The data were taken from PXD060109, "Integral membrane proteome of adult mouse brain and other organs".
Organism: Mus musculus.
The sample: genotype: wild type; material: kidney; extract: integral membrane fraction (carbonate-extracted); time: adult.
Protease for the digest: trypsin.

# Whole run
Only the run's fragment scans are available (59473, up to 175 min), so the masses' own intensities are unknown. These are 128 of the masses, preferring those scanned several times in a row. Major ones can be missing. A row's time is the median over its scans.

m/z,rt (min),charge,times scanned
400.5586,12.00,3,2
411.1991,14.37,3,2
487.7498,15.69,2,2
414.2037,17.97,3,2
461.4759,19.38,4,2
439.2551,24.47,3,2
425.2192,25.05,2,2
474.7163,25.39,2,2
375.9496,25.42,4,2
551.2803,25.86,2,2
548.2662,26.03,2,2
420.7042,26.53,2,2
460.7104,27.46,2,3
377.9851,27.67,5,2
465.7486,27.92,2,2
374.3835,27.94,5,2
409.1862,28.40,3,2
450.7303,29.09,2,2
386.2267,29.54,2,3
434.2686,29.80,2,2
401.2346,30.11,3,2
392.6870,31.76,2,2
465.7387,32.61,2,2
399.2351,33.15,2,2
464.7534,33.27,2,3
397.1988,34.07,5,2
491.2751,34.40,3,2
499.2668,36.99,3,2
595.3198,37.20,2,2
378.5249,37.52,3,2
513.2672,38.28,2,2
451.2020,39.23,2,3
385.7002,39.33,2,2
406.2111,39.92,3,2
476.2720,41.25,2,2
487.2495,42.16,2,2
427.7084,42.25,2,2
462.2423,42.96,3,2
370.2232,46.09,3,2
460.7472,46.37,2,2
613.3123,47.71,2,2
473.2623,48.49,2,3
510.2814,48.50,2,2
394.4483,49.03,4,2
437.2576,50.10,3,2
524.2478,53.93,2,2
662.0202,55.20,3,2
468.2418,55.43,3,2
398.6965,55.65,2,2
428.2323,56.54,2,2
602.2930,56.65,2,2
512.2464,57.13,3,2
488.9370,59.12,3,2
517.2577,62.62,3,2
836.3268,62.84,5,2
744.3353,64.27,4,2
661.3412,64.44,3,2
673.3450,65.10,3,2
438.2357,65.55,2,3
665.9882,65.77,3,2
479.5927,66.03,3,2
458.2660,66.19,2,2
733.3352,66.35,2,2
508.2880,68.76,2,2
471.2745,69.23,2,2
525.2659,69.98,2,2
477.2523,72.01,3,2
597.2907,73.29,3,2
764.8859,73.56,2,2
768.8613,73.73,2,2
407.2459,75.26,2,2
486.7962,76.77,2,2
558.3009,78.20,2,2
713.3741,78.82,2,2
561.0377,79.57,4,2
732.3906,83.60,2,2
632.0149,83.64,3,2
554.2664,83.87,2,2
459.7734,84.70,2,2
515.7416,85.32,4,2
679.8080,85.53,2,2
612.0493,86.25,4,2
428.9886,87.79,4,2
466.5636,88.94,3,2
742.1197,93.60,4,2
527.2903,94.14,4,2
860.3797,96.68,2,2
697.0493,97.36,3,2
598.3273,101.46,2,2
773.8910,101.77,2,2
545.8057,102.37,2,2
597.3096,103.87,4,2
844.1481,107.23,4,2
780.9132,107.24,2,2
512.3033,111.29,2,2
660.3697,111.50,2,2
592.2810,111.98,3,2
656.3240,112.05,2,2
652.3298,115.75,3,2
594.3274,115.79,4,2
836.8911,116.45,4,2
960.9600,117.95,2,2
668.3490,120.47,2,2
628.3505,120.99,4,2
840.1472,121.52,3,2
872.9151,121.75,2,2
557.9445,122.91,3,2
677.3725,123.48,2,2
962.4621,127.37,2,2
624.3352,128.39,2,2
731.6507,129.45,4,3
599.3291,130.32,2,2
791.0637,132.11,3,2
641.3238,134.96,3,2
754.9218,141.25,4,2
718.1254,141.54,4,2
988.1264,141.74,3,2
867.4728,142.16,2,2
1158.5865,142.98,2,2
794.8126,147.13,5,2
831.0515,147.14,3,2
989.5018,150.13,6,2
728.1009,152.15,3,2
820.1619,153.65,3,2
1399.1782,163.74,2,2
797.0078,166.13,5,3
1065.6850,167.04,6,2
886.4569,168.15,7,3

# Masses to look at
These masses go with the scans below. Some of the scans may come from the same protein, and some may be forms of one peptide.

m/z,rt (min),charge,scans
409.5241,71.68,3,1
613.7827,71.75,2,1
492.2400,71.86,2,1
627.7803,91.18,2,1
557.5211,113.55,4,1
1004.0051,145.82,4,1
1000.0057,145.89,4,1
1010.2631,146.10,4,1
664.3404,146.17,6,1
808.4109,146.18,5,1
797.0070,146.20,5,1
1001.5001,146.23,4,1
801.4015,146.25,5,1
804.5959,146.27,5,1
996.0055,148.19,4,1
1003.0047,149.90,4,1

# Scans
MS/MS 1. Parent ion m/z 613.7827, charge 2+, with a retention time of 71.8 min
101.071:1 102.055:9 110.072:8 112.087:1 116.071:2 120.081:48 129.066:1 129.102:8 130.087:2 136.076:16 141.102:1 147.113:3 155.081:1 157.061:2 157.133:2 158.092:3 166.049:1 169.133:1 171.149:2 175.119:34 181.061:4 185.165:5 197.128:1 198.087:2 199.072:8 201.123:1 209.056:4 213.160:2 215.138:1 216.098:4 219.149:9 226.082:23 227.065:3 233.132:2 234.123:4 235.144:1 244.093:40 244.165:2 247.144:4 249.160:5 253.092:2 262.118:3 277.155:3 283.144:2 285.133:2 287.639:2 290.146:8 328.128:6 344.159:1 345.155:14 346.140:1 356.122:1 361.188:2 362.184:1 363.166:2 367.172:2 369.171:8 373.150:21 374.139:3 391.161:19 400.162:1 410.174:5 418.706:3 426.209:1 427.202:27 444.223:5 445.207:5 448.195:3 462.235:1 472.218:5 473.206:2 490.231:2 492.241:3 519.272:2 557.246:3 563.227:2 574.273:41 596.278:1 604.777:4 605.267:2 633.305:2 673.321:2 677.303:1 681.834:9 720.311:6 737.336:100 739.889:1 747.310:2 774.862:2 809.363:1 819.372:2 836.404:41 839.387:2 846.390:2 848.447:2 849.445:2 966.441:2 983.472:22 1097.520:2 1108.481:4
Assignments: {"y1": 175.12, "y2": 290.15, "y3": 427.20, "y4": 574.27, "y4++": 287.64, "y5": 737.34, "y5++": 369.17, "y6": 836.40, "y6++": 418.71, "y7": 983.47, "y7++": 492.24, "y8": 1097.52, "b2": 244.09, "b3": 391.16, "b4": 490.23, "y1-NH3": 158.09, "y3-NH3": 410.17, "y4-NH3": 557.25, "y5-NH3": 720.31, "y6-NH3": 819.37, "y7-NH3": 966.44, "b2-H2O": 226.08, "b2-NH3": 227.07, "b3-H2O": 373.15, "b4-H2O": 472.22, "b4-NH3": 473.21, "a1": 102.06, "a2": 216.10, "a3": 363.17, "a4": 462.24, "parent-H2O++": 604.78, "parent-NH3++": 605.27, "FV-CO internal": 219.15, "NF-CO internal": 234.12, "FV internal": 247.14, "HD internal": 253.09, "NF internal": 262.12, "FH internal": 285.13, "NFV internal": 361.19, "FHD internal": 400.16, "YFH internal": 448.20, "YFHD internal": 563.23, "immonium H": 110.07, "immonium R-NH3": 112.09, "immonium F": 120.08, "immonium Y": 136.08}
Top candidate: ENFVYFHDR
Match probability: 0.99
Other candidates: none

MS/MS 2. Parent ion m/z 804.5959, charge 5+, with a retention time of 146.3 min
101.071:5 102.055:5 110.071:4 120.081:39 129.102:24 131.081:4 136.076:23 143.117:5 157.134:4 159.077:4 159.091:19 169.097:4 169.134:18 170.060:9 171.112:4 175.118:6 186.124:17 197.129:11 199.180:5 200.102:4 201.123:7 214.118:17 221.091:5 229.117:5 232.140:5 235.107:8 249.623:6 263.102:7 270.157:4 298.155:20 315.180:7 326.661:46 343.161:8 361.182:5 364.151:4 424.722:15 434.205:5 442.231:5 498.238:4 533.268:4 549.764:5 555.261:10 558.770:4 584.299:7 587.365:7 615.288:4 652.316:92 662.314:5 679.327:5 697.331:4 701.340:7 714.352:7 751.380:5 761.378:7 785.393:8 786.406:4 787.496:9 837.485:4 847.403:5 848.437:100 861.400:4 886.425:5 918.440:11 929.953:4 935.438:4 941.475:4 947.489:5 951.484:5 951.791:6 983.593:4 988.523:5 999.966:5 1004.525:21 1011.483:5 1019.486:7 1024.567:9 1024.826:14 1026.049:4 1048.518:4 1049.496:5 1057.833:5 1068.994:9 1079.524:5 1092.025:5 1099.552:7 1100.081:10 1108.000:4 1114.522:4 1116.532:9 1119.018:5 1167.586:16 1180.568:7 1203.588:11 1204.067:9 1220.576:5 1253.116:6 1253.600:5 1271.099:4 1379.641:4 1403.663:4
Assignments: {"y1": 175.12, "y2": 232.14, "y3": 361.18, "y4": 498.24, "y4++": 249.62, "y5": 555.26, "y6": 652.32, "y6++": 326.66, "y7": 751.38, "y8": 848.44, "y8++": 424.72, "y9": 947.49, "y10": 1004.53, "y11": 1167.59, "y11++": 584.30, "y19++": 1068.99, "y22++": 1203.59, "y23++": 1253.12, "y28+++": 1011.48, "b2": 315.18, "b5": 615.29, "b6": 714.35, "b7": 785.39, "b8": 886.43, "b10": 1116.53, "b10++": 558.77, "b13++": 701.34, "b20++": 1092.03, "b2-NH3": 298.16, "b6-NH3": 697.33, "b10-H2O++": 549.76, "VA-CO internal": 143.12, "VP-CO internal": 169.13, "VA internal": 171.11, "KG internal": 186.12, "VP internal": 197.13, "EV-CO internal": 201.12, "NV internal": 214.12, "YG internal": 221.09, "EV internal": 229.12, "ENV internal": 343.16, "NVYG internal": 434.21, "EVNV internal": 442.23, "immonium E": 102.06, "immonium H": 110.07, "immonium F": 120.08, "immonium Y": 136.08, "immonium W": 159.09}
Top candidate: WKGENVATTEVADIVGLVDFVEEVNVYGVPVPGHEGR with a calcium ion in place of two protons (+37.947 Da); the site is not settled
Match probability: 0.90
Other candidates: none

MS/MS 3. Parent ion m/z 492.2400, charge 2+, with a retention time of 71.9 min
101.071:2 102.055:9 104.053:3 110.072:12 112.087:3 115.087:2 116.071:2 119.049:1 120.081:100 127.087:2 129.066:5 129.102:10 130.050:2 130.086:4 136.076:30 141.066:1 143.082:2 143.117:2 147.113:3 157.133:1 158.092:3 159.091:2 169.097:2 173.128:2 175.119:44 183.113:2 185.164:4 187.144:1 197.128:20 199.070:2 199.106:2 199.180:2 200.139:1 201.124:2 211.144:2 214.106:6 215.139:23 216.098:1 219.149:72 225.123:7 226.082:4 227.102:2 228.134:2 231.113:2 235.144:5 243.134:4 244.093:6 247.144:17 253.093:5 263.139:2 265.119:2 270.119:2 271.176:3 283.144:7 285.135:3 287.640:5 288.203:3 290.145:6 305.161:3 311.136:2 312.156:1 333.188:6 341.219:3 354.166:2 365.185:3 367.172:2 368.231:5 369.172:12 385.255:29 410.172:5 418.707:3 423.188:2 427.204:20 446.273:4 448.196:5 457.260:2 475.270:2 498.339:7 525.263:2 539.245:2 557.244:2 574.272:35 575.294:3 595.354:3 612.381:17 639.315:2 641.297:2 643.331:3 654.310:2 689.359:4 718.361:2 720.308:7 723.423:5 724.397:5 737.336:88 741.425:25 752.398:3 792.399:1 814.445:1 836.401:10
Against scan 1, this peptide measures about 243.09 Da lighter. Recurring here: that scan's y2, y3, y4, y4++, y5, y5++, y6 and y6++. Shifted by that mass: that scan's b4 to 247.14 (b2 here).
Assignments: {"y1": 175.12, "y2": 290.15, "y3": 427.20, "y4": 574.27, "y4++": 287.64, "y5": 737.34, "y5++": 369.17, "y6": 836.40, "y6++": 418.71, "b2": 247.14, "y1-NH3": 158.09, "y4-NH3": 557.24, "y5-NH3": 720.31, "a2": 219.15, "VY-CO internal": 235.14, "HD internal": 253.09, "VY internal": 263.14, "YF-CO internal": 283.14, "FH internal": 285.14, "YF internal": 311.14, "YFH internal": 448.20, "immonium H": 110.07, "immonium R-NH3": 112.09, "immonium F": 120.08, "immonium Y": 136.08}
Top candidate: FVYFHDR
Match probability: 0.99
Other candidates: none

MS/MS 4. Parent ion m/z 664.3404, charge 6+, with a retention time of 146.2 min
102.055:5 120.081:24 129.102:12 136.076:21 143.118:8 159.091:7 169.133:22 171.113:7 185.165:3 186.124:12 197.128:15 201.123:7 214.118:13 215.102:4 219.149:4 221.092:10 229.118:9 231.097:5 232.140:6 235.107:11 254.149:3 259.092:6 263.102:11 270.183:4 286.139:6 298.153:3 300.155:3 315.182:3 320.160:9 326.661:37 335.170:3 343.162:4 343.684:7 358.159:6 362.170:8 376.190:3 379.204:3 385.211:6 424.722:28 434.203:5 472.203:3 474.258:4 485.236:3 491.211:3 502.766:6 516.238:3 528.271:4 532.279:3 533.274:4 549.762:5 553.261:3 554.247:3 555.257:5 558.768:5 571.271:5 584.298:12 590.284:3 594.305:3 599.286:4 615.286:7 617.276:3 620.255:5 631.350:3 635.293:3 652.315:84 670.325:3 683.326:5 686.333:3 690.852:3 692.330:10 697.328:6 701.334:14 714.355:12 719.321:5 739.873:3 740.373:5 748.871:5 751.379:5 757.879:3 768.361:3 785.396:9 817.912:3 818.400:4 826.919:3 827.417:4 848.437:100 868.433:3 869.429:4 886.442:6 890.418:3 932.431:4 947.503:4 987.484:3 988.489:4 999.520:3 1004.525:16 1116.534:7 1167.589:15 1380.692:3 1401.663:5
Compared with scan 2, the neutral mass is about 37.94 Da lighter. The peaks in common include that scan's y6++, y7, y8, y8++, y9, y10, y11 and y11++.
Assignments: {"y2": 232.14, "y5": 555.26, "y6": 652.32, "y6++": 326.66, "y7": 751.38, "y8": 848.44, "y8++": 424.72, "y9": 947.50, "y9++": 474.26, "y10": 1004.53, "y10++": 502.77, "y11": 1167.59, "y11++": 584.30, "y13": 1380.69, "y13++": 690.85, "y16++": 869.43, "b2": 315.18, "b5": 615.29, "b6": 714.36, "b7": 785.40, "b8": 886.44, "b9": 987.48, "b10": 1116.53, "b10++": 558.77, "b13": 1401.66, "b13++": 701.33, "b14++": 757.88, "b19++": 999.52, "y6-NH3": 635.29, "b2-NH3": 298.15, "b6-NH3": 697.33, "b7-NH3": 768.36, "b8-H2O": 868.43, "b10-H2O++": 549.76, "b13-H2O++": 692.33, "b14-H2O++": 748.87, "b16-H2O++": 826.92, "VA-CO internal": 143.12, "VP-CO internal": 169.13, "VA internal": 171.11, "KG internal": 186.12, "VP internal": 197.13, "EV-CO internal": 201.12, "NV internal": 214.12, "VD internal": 215.10, "YG internal": 221.09, "EV internal": 229.12, "TE internal": 231.10, "DF-CO internal": 235.11, "GVP internal": 254.15, "EE internal": 259.09, "DF internal": 263.10, "IVG internal": 270.18, "VAD internal": 286.14, "EVA internal": 300.16, "VYG internal": 320.16, "ENV internal": 343.16, "VEE internal": 358.16, "VDF internal": 362.17, "NVYG internal": 434.20, "EEVN internal": 472.20, "DFVE internal": 491.21, "immonium E": 102.06, "immonium F": 120.08, "immonium Y": 136.08, "immonium W": 159.09, "b16-H2O++ M+1": 827.42, "b9 M+1": 988.49}
Top candidate: WKGENVATTEVADIVGLVDFVEEVNVYGVPVPGHEGR
Match probability: 0.99
Other candidates: none

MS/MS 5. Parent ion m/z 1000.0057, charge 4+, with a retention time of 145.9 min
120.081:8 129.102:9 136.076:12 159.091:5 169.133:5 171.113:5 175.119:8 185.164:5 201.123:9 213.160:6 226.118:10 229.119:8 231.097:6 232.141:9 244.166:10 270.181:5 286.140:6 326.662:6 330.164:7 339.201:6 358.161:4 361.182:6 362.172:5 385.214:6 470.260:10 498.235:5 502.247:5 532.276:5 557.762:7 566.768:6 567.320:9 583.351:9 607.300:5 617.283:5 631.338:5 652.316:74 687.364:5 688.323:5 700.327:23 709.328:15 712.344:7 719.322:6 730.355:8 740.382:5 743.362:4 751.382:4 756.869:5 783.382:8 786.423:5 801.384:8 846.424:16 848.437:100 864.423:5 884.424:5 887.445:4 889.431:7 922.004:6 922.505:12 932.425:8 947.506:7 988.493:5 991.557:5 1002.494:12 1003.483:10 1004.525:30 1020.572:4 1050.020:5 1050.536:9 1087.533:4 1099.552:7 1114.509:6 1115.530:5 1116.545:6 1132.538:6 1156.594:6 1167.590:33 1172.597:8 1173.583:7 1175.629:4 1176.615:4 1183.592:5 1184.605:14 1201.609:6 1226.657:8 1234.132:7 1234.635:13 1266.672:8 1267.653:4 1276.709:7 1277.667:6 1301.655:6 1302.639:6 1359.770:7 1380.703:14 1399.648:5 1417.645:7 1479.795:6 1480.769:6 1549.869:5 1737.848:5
Against scan 4, the neutral mass is about 15.99 Da heavier. The peaks in common include scan 4's y6, y6++, y7, y8, y9, y10, y11 and y13. Moved by the same mass, divided by the ion's charge: that scan's b6 to 730.36, b7 to 801.38, b9 to 1003.48, b10 to 1132.54, b10++ to 566.77.
Assignments: {"y1": 175.12, "y2": 232.14, "y3": 361.18, "y4": 498.24, "y6": 652.32, "y6++": 326.66, "y7": 751.38, "y8": 848.44, "y9": 947.51, "y10": 1004.53, "y11": 1167.59, "y12": 1266.67, "y13": 1380.70, "y14": 1479.80, "y14++": 740.38, "y16": 1737.85, "y19++": 1050.02, "y20++": 1099.55, "y22++": 1184.61, "y23++": 1234.13, "b6": 730.36, "b7": 801.38, "b9": 1003.48, "b9++": 502.25, "b10": 1132.54, "b10++": 566.77, "b12": 1302.64, "b13": 1417.65, "b13++": 709.33, "b6-H2O": 712.34, "b7-H2O": 783.38, "b8-H2O": 884.42, "b10-H2O": 1114.51, "b10-H2O++": 557.76, "b11-H2O++": 607.30, "b13-H2O": 1399.65, "b13-H2O++": 700.33, "b14-H2O++": 756.87, "VA internal": 171.11, "IV-CO internal": 185.16, "EV-CO internal": 201.12, "IV internal": 213.16, "EV internal": 229.12, "TE internal": 231.10, "IVG internal": 270.18, "VAD internal": 286.14, "TEV internal": 330.16, "VEE internal": 358.16, "VDF internal": 362.17, "immonium F": 120.08, "immonium Y": 136.08, "immonium W": 159.09, "y23++ M+1": 1234.64}
Top candidate: W[Oxidation]KGENVATTEVADIVGLVDFVEEVNVYGVPVPGHEGR
Match probability: 0.70
Other candidates: none

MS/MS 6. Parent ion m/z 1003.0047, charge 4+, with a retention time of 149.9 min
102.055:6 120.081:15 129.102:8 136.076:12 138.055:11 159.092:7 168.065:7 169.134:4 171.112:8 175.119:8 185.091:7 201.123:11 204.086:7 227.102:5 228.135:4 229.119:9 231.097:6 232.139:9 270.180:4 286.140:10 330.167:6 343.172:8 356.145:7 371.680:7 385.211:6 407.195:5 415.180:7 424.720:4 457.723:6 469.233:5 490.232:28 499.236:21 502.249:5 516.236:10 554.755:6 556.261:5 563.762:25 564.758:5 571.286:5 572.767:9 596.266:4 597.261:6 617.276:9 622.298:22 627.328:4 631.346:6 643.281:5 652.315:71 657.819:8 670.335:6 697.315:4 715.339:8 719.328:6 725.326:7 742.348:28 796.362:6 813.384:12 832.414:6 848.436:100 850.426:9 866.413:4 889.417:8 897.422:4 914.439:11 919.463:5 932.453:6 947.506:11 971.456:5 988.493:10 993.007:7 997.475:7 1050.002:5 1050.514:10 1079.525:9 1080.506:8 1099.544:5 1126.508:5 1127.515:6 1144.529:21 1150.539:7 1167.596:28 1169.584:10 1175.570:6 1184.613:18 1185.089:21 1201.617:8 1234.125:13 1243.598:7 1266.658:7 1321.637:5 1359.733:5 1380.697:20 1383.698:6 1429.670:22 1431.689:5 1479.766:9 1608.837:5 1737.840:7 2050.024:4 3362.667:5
Assignments: {"y1": 175.12, "y2": 232.14, "y6": 652.32, "y8": 848.44, "y8++": 424.72, "y9": 947.51, "y11": 1167.60, "y12": 1266.66, "y13": 1380.70, "y14": 1479.77, "y15": 1608.84, "y16": 1737.84, "y19++": 1050.00, "y20++": 1099.54, "y22++": 1184.61, "y23++": 1234.13, "y26++": 1383.70, "b2": 343.17, "b5": 643.28, "b6": 742.35, "b6++": 371.68, "b7": 813.38, "b7++": 407.20, "b8": 914.44, "b8++": 457.72, "b10": 1144.53, "b10++": 572.77, "b11": 1243.60, "b11++": 622.30, "b12++": 657.82, "b13": 1429.67, "b13++": 715.34, "b6-NH3": 725.33, "b7-NH3": 796.36, "b8-NH3": 897.42, "b9-H2O": 997.48, "b9-H2O++": 499.24, "b10-H2O": 1126.51, "b10-NH3": 1127.52, "b10-H2O++": 563.76, "VA internal": 171.11, "EV-CO internal": 201.12, "EV internal": 229.12, "TE internal": 231.10, "IVG internal": 270.18, "VAD internal": 286.14, "TEV internal": 330.17, "EVAD internal": 415.18, "immonium E": 102.06, "immonium F": 120.08, "immonium Y": 136.08, "immonium W": 159.09}
Top candidate: [Formyl]-WKGENVATTEVADIVGLVDFVEEVNVYGVPVPGHEGR
Match probability: 0.40
Other candidates: none

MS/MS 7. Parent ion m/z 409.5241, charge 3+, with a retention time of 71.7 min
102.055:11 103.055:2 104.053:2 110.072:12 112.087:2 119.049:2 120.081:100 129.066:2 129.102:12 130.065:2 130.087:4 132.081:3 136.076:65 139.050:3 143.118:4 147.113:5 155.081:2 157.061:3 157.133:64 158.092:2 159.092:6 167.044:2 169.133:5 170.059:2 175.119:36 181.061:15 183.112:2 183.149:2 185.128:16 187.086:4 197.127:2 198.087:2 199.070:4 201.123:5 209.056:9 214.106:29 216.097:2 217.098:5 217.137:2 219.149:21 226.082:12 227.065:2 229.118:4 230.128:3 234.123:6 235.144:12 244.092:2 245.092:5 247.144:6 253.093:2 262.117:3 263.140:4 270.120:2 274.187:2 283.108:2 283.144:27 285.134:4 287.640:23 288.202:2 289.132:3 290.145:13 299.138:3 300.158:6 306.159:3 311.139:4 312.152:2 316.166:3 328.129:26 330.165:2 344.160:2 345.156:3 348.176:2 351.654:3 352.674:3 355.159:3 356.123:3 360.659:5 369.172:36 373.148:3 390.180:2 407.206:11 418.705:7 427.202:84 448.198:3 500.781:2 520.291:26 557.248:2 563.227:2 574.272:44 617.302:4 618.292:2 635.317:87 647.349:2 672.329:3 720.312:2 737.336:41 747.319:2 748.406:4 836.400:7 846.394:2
Same neutral mass as scan 1, in a different charge state and at about the same time. The peaks in common include that scan's y2, y3, y4, y4++, y5, y5++, y6 and y6++.
Assignments: {"y1": 175.12, "y2": 290.15, "y3": 427.20, "y3++": 214.11, "y4": 574.27, "y4++": 287.64, "y5": 737.34, "y5++": 369.17, "y6": 836.40, "y6++": 418.71, "b2": 244.09, "y1-NH3": 158.09, "y4-NH3": 557.25, "y5-NH3": 720.31, "y5-NH3++": 360.66, "b2-H2O": 226.08, "b2-NH3": 227.07, "b3-H2O": 373.15, "a1": 102.06, "a2": 216.10, "FV-CO internal": 219.15, "NF-CO internal": 234.12, "VY-CO internal": 235.14, "FV internal": 247.14, "HD internal": 253.09, "NF internal": 262.12, "VY internal": 263.14, "YF-CO internal": 283.14, "FH internal": 285.13, "YF internal": 311.14, "YFH internal": 448.20, "YFHD internal": 563.23, "immonium H": 110.07, "immonium R-NH3": 112.09, "immonium F": 120.08, "immonium Y": 136.08}
Top candidate: ENFVYFHDR
Match probability: 0.99
Other candidates: none

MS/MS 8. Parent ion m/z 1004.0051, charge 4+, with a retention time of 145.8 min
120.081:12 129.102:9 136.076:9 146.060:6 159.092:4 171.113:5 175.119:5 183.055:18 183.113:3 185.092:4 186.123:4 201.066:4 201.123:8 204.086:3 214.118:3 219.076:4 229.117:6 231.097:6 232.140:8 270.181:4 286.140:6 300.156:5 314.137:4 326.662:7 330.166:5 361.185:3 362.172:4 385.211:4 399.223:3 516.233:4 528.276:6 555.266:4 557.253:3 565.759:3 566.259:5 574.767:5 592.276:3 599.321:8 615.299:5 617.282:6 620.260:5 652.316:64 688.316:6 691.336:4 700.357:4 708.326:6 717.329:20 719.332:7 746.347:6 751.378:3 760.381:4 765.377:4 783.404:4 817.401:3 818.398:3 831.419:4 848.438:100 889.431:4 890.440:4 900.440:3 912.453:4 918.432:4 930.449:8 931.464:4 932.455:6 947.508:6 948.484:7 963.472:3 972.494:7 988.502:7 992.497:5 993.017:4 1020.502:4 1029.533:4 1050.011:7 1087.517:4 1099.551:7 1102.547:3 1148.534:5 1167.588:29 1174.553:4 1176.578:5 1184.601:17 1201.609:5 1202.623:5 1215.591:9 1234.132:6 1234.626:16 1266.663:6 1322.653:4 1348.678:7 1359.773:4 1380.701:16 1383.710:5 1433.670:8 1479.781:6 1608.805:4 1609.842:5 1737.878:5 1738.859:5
Compared with scan 4, this peptide measures about 31.99 Da heavier. The peaks in common include scan 4's y5, y6, y6++, y7, y8, y9, y11 and y13. Moved by the same mass, divided by the ion's charge: scan 4's b6 to 746.35, b8 to 918.43, b10 to 1148.53, b10++ to 574.77, b13 to 1433.67.
Assignments: {"y1": 175.12, "y2": 232.14, "y3": 361.19, "y5": 555.27, "y6": 652.32, "y6++": 326.66, "y7": 751.38, "y8": 848.44, "y9": 947.51, "y11": 1167.59, "y12": 1266.66, "y13": 1380.70, "y14": 1479.78, "y15": 1608.81, "y16": 1737.88, "y18++": 992.50, "y19++": 1050.01, "y19+++": 700.36, "y20++": 1099.55, "y22++": 1184.60, "y23++": 1234.13, "y26++": 1383.71, "b6": 746.35, "b8": 918.43, "b10": 1148.53, "b10++": 574.77, "b13": 1433.67, "b13++": 717.33, "y8-NH3": 831.42, "b10-H2O++": 565.76, "b10-NH3++": 566.26, "b11-H2O++": 615.30, "b13-H2O++": 708.33, "a8": 890.44, "VA internal": 171.11, "KG internal": 186.12, "EV-CO internal": 201.12, "NV internal": 214.12, "EV internal": 229.12, "TE internal": 231.10, "IVG internal": 270.18, "VAD internal": 286.14, "EVA internal": 300.16, "TEV internal": 330.17, "VDF internal": 362.17, "DIVG internal": 385.21, "VADI internal": 399.22, "immonium F": 120.08, "immonium Y": 136.08, "immonium W": 159.09, "y23++ M+1": 1234.63}
Top candidate: W[Dioxidation]KGENVATTEVADIVGLVDFVEEVNVYGVPVPGHEGR
Match probability: 0.85
Other candidates: none

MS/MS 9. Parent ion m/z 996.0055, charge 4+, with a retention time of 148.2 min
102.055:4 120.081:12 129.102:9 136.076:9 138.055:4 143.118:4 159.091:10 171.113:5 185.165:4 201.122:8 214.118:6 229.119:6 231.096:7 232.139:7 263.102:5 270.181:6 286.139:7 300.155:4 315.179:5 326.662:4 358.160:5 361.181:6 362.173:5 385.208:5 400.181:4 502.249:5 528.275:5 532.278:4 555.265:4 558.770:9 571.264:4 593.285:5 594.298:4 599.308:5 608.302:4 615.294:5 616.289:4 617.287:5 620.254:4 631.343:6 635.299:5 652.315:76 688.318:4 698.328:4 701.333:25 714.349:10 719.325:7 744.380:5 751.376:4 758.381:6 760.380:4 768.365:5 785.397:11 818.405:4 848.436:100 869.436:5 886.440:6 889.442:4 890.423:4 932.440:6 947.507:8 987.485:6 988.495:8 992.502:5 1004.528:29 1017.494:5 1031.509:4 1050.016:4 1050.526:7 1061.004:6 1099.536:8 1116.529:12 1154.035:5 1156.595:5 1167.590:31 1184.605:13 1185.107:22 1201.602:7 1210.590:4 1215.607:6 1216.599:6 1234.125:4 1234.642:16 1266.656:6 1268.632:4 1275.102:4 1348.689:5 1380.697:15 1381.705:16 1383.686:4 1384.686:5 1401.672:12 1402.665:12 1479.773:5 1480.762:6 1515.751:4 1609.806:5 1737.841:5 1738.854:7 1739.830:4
The same neutral mass as scan 4, in a different charge state, but 2 min later. Shared peaks include scan 4's y6++, y7, y8, y9, y10, y11, y13 and y16++.
Assignments: {"y2": 232.14, "y3": 361.18, "y5": 555.27, "y6": 652.32, "y6++": 326.66, "y7": 751.38, "y8": 848.44, "y9": 947.51, "y10": 1004.53, "y11": 1167.59, "y12": 1266.66, "y13": 1380.70, "y14": 1479.77, "y16": 1737.84, "y16++": 869.44, "y18++": 992.50, "y19++": 1050.02, "y20++": 1099.54, "y22++": 1184.61, "y23++": 1234.13, "y26++": 1383.69, "b2": 315.18, "b5": 615.29, "b6": 714.35, "b7": 785.40, "b8": 886.44, "b9": 987.49, "b10": 1116.53, "b10++": 558.77, "b11": 1215.61, "b11++": 608.30, "b13": 1401.67, "b13++": 701.33, "y6-NH3": 635.30, "b7-NH3": 768.37, "b11-H2O++": 599.31, "b12-H2O": 1268.63, "VA-CO internal": 143.12, "VA internal": 171.11, "EV-CO internal": 201.12, "NV internal": 214.12, "EV internal": 229.12, "TE internal": 231.10, "DF internal": 263.10, "IVG internal": 270.18, "VAD internal": 286.14, "EVA internal": 300.16, "VEE internal": 358.16, "VDF internal": 362.17, "DIVG internal": 385.21, "GENV internal": 400.18, "immonium E": 102.06, "immonium F": 120.08, "immonium Y": 136.08, "immonium W": 159.09, "y19++ M+1": 1050.53, "y22++ M+1": 1185.11, "y13 M+1": 1381.71, "b13 M+1": 1402.67, "y16 M+1": 1738.85}
Top candidate: WKGENVATTEVADIVGLVDFVEEVNVYGVPVPGHEGR
Match probability: 0.99
Other candidates: none

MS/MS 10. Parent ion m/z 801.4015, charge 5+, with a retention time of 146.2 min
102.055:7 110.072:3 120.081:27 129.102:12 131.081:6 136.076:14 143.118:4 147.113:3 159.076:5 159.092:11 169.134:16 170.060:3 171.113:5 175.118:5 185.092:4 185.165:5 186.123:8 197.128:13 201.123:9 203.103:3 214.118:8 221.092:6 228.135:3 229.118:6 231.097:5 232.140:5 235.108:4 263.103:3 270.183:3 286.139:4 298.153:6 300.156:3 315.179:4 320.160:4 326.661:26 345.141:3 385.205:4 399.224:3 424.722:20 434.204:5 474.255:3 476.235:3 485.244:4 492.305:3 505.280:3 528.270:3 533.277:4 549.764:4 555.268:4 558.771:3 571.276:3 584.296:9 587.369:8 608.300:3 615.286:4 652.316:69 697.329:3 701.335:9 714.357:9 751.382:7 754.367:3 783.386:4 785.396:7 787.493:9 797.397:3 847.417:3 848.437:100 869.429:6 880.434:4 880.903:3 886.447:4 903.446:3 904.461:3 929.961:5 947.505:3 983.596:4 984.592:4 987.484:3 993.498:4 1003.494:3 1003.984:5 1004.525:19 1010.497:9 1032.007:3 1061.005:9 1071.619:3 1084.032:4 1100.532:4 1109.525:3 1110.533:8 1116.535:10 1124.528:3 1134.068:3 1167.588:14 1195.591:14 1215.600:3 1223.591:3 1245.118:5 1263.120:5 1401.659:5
Compared with scan 4, this peptide measures about 21.97 Da heavier. The peaks in common include that scan's y7, y8, y8++, y9, y9++, y10, y11 and y11++. Moved by the same mass, divided by the ion's charge: that scan's y16++ to 880.43.
Assignments: {"y1": 175.12, "y2": 232.14, "y5": 555.27, "y6": 652.32, "y6++": 326.66, "y7": 751.38, "y8": 848.44, "y8++": 424.72, "y9": 947.51, "y9++": 474.26, "y10": 1004.53, "y11": 1167.59, "y11++": 584.30, "y16++": 880.43, "y17++": 929.96, "y18++": 1003.49, "y19++": 1061.01, "y20++": 1110.53, "y22++": 1195.59, "y22+++": 797.40, "y23++": 1245.12, "b2": 315.18, "b5": 615.29, "b6": 714.36, "b7": 785.40, "b8": 886.45, "b9": 987.48, "b10": 1116.54, "b10++": 558.77, "b11": 1215.60, "b11++": 608.30, "b13": 1401.66, "b13++": 701.34, "b2-NH3": 298.15, "b6-NH3": 697.33, "b8-NH3": 869.43, "b9-H2O++": 485.24, "b10-H2O++": 549.76, "VA-CO internal": 143.12, "VP-CO internal": 169.13, "VA internal": 171.11, "TT-H2O internal": 185.09, "KG internal": 186.12, "VP internal": 197.13, "EV-CO internal": 201.12, "TT internal": 203.10, "NV internal": 214.12, "YG internal": 221.09, "EV internal": 229.12, "TE internal": 231.10, "DF-CO internal": 235.11, "DF internal": 263.10, "IVG internal": 270.18, "VAD internal": 286.14, "EVA internal": 300.16, "VYG internal": 320.16, "DIVG internal": 385.21, "VADI internal": 399.22, "NVYG internal": 434.20, "immonium E": 102.06, "immonium H": 110.07, "immonium F": 120.08, "immonium Y": 136.08, "immonium W": 159.09}
Top candidate: WKGENVATTEVADIVGLVDFVEEVNVYGVPVPGHEGR with a sodium ion in place of a proton (+21.982 Da); the site is not settled
Match probability: 0.90
Other candidates: none

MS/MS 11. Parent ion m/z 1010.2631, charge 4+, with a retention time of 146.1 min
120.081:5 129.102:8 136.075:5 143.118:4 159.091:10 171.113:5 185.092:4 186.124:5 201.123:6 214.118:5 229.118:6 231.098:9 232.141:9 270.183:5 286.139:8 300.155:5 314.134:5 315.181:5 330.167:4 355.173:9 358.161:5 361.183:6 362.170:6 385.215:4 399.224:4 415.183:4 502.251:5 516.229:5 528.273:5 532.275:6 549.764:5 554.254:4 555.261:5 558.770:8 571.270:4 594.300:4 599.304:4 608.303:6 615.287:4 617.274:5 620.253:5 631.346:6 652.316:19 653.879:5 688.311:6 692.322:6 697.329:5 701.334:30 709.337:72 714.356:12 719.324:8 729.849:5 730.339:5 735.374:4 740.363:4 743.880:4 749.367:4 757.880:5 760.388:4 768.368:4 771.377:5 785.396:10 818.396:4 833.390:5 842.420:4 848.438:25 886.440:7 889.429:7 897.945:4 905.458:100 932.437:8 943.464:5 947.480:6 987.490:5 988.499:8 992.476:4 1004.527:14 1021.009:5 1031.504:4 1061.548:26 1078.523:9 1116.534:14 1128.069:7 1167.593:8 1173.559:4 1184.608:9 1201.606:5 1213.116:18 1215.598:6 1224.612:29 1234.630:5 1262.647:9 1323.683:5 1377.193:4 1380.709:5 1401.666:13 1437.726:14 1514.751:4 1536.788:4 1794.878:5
Against scan 4, this peptide measures about 57.02 Da heavier. Recurring here: scan 4's b8, b9, b10, b10++, b13, b13++, b14++ and y2. Moved by the same mass, divided by the ion's charge: scan 4's y6 to 709.34, y6++ to 355.17, y8 to 905.46, y9 to 1004.53, y10 to 1061.55.
Assignments: {"y2": 232.14, "y3": 361.18, "y4": 555.26, "y6": 709.34, "y6++": 355.17, "y8": 905.46, "y9": 1004.53, "y10": 1061.55, "y11": 1224.61, "y12": 1323.68, "y13": 1437.73, "y14": 1536.79, "y16": 1794.88, "y16++": 897.95, "y17++": 947.48, "y18++": 1021.01, "y19++": 1078.52, "y20++": 1128.07, "y21++": 1184.61, "y22++": 1213.12, "y23++": 1262.65, "b2": 315.18, "b5": 615.29, "b6": 714.36, "b7": 785.40, "b8": 886.44, "b9": 987.49, "b10": 1116.53, "b10++": 558.77, "b11": 1215.60, "b11++": 608.30, "b13": 1401.67, "b13++": 701.33, "b14": 1514.75, "b14++": 757.88, "y14-NH3++": 760.39, "y16-NH3++": 889.43, "b6-NH3": 697.33, "b7-NH3": 768.37, "b10-H2O++": 549.76, "b11-H2O++": 599.30, "b14-NH3++": 749.37, "VA-CO internal": 143.12, "VA internal": 171.11, "KG internal": 186.12, "EV-CO internal": 201.12, "NV internal": 214.12, "EV internal": 229.12, "TE internal": 231.10, "IVG internal": 270.18, "VAD internal": 286.14, "EVA internal": 300.16, "TEV internal": 330.17, "VEE internal": 358.16, "VDF internal": 362.17, "VADI internal": 399.22, "EVAD internal": 415.18, "immonium F": 120.08, "immonium Y": 136.08, "immonium W": 159.09}
Top candidate: WKGENVATTEVADIVGLVDFVEEVNVYGVPVPGH[Carbamidomethyl]EGR
Match probability: 0.70
Other candidates: none

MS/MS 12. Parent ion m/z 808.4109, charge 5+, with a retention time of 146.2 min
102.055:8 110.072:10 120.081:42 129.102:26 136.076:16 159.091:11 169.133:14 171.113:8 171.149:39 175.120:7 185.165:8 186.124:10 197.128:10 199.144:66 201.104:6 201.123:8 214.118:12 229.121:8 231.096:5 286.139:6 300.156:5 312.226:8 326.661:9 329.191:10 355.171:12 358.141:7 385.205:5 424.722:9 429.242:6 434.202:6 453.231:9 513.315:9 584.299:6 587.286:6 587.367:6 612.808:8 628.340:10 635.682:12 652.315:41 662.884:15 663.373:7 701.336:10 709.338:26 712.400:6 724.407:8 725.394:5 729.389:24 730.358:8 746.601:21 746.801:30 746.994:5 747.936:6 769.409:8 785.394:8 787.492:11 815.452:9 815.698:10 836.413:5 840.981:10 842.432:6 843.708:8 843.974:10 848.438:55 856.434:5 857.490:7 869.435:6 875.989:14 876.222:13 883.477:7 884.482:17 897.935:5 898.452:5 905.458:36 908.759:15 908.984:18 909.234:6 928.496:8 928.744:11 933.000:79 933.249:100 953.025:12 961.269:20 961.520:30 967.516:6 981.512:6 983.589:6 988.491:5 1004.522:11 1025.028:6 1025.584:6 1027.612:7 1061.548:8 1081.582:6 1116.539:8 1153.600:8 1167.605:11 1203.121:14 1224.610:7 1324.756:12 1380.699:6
Assignments: none
Top candidate: no peptide assigned

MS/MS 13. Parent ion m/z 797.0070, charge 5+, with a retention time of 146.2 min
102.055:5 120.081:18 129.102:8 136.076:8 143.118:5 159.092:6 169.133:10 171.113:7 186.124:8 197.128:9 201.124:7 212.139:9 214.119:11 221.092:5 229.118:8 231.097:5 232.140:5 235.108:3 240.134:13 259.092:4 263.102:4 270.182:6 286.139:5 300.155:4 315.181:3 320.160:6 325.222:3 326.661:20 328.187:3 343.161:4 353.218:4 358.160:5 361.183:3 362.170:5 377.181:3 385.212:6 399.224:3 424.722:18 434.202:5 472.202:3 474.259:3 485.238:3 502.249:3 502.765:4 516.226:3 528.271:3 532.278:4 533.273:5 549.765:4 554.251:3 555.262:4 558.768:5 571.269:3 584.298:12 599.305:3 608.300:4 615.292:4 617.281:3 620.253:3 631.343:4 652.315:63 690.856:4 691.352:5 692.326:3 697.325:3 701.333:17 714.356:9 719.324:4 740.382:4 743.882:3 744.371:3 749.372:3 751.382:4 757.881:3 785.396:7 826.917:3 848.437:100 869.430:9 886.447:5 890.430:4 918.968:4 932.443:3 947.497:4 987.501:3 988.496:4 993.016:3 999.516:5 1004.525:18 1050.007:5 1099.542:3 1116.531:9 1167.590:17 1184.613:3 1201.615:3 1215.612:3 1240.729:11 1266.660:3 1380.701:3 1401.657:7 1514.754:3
The same neutral mass as scan 4, at another charge and at about the same time. The peaks in common include that scan's y9++, y10, y10++, y11, y11++, y13, y13++ and y16++.
Assignments: {"y2": 232.14, "y3": 361.18, "y5": 555.26, "y6": 652.32, "y6++": 326.66, "y7": 751.38, "y8": 848.44, "y8++": 424.72, "y9": 947.50, "y9++": 474.26, "y10": 1004.53, "y10++": 502.77, "y11": 1167.59, "y11++": 584.30, "y12": 1266.66, "y13": 1380.70, "y13++": 690.86, "y14++": 740.38, "y16++": 869.43, "y17++": 918.97, "y19++": 1050.01, "y20++": 1099.54, "y22++": 1184.61, "b2": 315.18, "b5": 615.29, "b6": 714.36, "b7": 785.40, "b8": 886.45, "b9": 987.50, "b10": 1116.53, "b10++": 558.77, "b11": 1215.61, "b11++": 608.30, "b13": 1401.66, "b13++": 701.33, "b14": 1514.75, "b14++": 757.88, "b19++": 999.52, "b6-NH3": 697.33, "b9-H2O++": 485.24, "b10-H2O++": 549.77, "b11-H2O++": 599.31, "b13-H2O++": 692.33, "b14-NH3++": 749.37, "b16-H2O++": 826.92, "VA-CO internal": 143.12, "VP-CO internal": 169.13, "VA internal": 171.11, "KG internal": 186.12, "VP internal": 197.13, "EV-CO internal": 201.12, "NV internal": 214.12, "YG internal": 221.09, "EV internal": 229.12, "TE internal": 231.10, "DF-CO internal": 235.11, "EE internal": 259.09, "DF internal": 263.10, "IVG internal": 270.18, "VAD internal": 286.14, "EVA internal": 300.16, "VYG internal": 320.16, "DIV internal": 328.19, "ENV internal": 343.16, "GVPV internal": 353.22, "VEE internal": 358.16, "VDF internal": 362.17, "NVY internal": 377.18, "VADI internal": 399.22, "NVYG internal": 434.20, "EEVN internal": 472.20, "immonium E": 102.06, "immonium F": 120.08, "immonium Y": 136.08, "immonium W": 159.09, "y13++ M+1": 691.35}
Top candidate: WKGENVATTEVADIVGLVDFVEEVNVYGVPVPGHEGR
Match probability: 0.99
Other candidates: none

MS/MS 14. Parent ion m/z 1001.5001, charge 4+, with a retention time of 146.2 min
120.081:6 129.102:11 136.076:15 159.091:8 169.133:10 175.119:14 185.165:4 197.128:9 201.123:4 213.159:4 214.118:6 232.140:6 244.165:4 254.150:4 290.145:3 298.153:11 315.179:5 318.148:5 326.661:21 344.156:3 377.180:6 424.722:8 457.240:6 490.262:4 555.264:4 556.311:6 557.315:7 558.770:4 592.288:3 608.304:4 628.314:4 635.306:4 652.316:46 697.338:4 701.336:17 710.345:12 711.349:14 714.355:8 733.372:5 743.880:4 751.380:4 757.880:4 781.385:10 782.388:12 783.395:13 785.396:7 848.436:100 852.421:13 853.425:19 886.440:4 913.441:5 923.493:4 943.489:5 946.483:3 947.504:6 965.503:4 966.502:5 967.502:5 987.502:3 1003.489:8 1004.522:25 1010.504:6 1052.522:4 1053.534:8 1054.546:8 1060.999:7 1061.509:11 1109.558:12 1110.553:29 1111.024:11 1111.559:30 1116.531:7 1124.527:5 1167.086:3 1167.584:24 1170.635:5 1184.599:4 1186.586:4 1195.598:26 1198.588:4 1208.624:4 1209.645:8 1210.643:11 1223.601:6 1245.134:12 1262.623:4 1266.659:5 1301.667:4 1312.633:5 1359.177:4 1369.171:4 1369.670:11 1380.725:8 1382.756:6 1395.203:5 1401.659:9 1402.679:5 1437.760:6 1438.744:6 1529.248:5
The same neutral mass as scan 10, at another charge and at about the same time. Recurring here: that scan's y9, y10, y11, y18++, y19++, y20++, y22++ and y23++.
Assignments: {"y1": 175.12, "y2": 232.14, "y5": 555.26, "y6": 652.32, "y6++": 326.66, "y7": 751.38, "y8": 848.44, "y8++": 424.72, "y9": 947.50, "y10": 1004.52, "y11": 1167.58, "y12": 1266.66, "y18++": 1003.49, "y19++": 1061.00, "y20++": 1110.55, "y21++": 1167.09, "y22++": 1195.60, "y23++": 1245.13, "y24++": 1301.67, "y25++": 1359.18, "b2": 315.18, "b6": 714.36, "b7": 785.40, "b8": 886.44, "b9": 987.50, "b10": 1116.53, "b10++": 558.77, "b11++": 608.30, "b13": 1401.66, "b13++": 701.34, "b14++": 757.88, "b23++": 1262.62, "b25++": 1369.17, "y3-NH3": 344.16, "y6-NH3++": 318.15, "y7-H2O": 733.37, "y22-H2O++": 1186.59, "b2-NH3": 298.15, "b6-NH3": 697.34, "b11-NH3": 1198.59, "b12-NH3++": 635.31, "VP-CO internal": 169.13, "IV-CO internal": 185.17, "VP internal": 197.13, "IV internal": 213.16, "NV internal": 214.12, "GVP internal": 254.15, "NVY internal": 377.18, "immonium F": 120.08, "immonium Y": 136.08, "immonium W": 159.09, "y19++ M+1": 1061.51, "b25++ M+1": 1369.67}
Top candidate: WKGENVATTEVADIVGLVDFVEEVNVYGVPVPGHEGR and a sodium ion in place of a proton (+21.982 Da), position not fixed by the fragments
Match probability: 0.90
Other candidates: none

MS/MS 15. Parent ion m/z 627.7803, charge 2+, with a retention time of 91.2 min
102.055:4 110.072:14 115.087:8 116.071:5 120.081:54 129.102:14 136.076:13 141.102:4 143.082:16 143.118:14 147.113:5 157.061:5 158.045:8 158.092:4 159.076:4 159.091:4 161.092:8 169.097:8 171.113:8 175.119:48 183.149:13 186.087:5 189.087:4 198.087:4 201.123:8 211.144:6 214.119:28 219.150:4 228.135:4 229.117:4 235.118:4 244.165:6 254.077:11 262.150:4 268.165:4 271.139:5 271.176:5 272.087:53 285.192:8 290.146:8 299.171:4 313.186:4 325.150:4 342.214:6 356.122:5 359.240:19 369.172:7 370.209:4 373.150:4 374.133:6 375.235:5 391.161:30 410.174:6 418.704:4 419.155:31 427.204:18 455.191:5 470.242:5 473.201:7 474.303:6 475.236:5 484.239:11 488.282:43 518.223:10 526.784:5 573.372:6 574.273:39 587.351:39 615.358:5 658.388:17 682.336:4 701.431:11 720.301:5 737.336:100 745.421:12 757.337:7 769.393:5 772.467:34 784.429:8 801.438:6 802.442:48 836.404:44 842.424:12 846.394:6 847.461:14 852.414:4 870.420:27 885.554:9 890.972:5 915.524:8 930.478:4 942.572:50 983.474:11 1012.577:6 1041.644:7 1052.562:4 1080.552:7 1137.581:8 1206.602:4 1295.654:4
Against scan 1, this peptide measures about 28.00 Da heavier. Shared peaks include scan 1's y2, y3, y4, y5, y5++, y6, y6++ and y7. Shifted by that mass: that scan's b2 to 272.09, b3 to 419.16, b4 to 518.22.
Assignments: {"y1": 175.12, "y2": 290.15, "y3": 427.20, "y4": 574.27, "y5": 737.34, "y5++": 369.17, "y6": 836.40, "y6++": 418.70, "y7": 983.47, "b1": 158.05, "b2": 272.09, "b3": 419.16, "b4": 518.22, "y1-NH3": 158.09, "y3-NH3": 410.17, "b2-H2O": 254.08, "a3": 391.16, "immonium E": 102.06, "immonium H": 110.07, "immonium F": 120.08, "immonium Y": 136.08}
Top candidate: [Formyl]-ENFVYFHDR
Match probability: 0.90
Other candidates: none

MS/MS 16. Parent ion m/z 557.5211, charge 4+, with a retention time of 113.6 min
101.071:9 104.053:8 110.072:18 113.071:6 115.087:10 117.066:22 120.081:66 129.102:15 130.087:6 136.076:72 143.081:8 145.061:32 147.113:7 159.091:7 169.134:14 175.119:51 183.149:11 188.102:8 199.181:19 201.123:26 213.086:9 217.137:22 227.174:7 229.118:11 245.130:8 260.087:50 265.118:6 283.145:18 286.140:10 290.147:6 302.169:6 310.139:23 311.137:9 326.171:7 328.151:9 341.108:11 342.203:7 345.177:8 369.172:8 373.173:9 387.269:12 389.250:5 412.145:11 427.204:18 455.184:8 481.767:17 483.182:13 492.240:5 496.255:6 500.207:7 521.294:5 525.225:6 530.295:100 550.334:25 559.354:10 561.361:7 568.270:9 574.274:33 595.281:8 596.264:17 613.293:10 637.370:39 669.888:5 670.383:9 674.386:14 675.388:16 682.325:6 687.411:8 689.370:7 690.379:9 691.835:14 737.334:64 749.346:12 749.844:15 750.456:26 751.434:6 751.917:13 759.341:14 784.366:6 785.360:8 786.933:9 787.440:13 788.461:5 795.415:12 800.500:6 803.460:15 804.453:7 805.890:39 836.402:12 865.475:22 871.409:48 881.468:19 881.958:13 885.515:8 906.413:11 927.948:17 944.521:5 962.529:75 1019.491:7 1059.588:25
Compared with scan 1, this peptide measures about 1000.50 Da heavier. The peaks in common include scan 1's y1, y2, y3, y4, y5, y5++, y6 and y7++.
Assignments: {"y1": 175.12, "y2": 290.15, "y3": 427.20, "y4": 574.27, "y5": 737.33, "y5++": 369.17, "y6": 836.40, "y7++": 492.24, "y10++": 691.84, "y11++": 749.35, "y12++": 805.89, "y13++": 871.41, "y14++": 927.95, "b2": 145.06, "b3": 260.09, "b4": 373.17, "a2": 117.07, "a4": 345.18, "GDL internal": 286.14, "DLL internal": 342.20, "immonium M": 104.05, "immonium H": 110.07, "immonium F": 120.08, "immonium Y": 136.08, "y11++ M+1": 749.84}
Top candidate: SGDLLMIDRENFVYFHDR
Match probability: 0.99
Other candidates: none

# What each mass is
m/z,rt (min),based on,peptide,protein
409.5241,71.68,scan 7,ENFVYFHDR,Slc27a2
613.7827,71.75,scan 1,ENFVYFHDR,Slc27a2
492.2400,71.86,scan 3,FVYFHDR,Slc27a2
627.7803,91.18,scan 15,[Formyl]-ENFVYFHDR,Slc27a2
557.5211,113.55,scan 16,SGDLLMIDRENFVYFHDR,Slc27a2
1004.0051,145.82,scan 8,W[Dioxidation]KGENVATTEVADIVGLVDFVEEVNVYGVPVPGHEGR,Slc27a2
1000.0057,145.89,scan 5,W[Oxidation]KGENVATTEVADIVGLVDFVEEVNVYGVPVPGHEGR (uncertain),"Slc27a2, if the peptide is right"
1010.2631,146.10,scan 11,WKGENVATTEVADIVGLVDFVEEVNVYGVPVPGH[Carbamidomethyl]EGR (uncertain),"Slc27a2, if the peptide is right"
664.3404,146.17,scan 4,WKGENVATTEVADIVGLVDFVEEVNVYGVPVPGHEGR,Slc27a2
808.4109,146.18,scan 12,no label,-
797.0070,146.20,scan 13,WKGENVATTEVADIVGLVDFVEEVNVYGVPVPGHEGR,Slc27a2
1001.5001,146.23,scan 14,WKGENVATTEVADIVGLVDFVEEVNVYGVPVPGHEGR with a sodium ion in place of a proton (+21.982 Da); the site is not settled,Slc27a2
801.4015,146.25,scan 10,WKGENVATTEVADIVGLVDFVEEVNVYGVPVPGHEGR with a sodium ion in place of a proton (+21.982 Da); the site is not settled,Slc27a2
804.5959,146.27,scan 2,WKGENVATTEVADIVGLVDFVEEVNVYGVPVPGHEGR with a calcium ion in place of two protons (+37.947 Da); the site is not settled,Slc27a2
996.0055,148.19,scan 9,WKGENVATTEVADIVGLVDFVEEVNVYGVPVPGHEGR,Slc27a2
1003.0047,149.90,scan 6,[Formyl]-WKGENVATTEVADIVGLVDFVEEVNVYGVPVPGHEGR (only a guess),"Slc27a2, if the peptide is right"

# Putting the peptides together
- Scans 1, 2, 3, 4, 7, 8, 9, 10, 13, 14, 15 and 16: 4 peptides of Long-chain fatty acid transport protein 2 (Slc27a2, O35488). These scans cover residues 463-480 and 487-523 of its 620 residues. Scans 5, 6 and 11 may belong here too.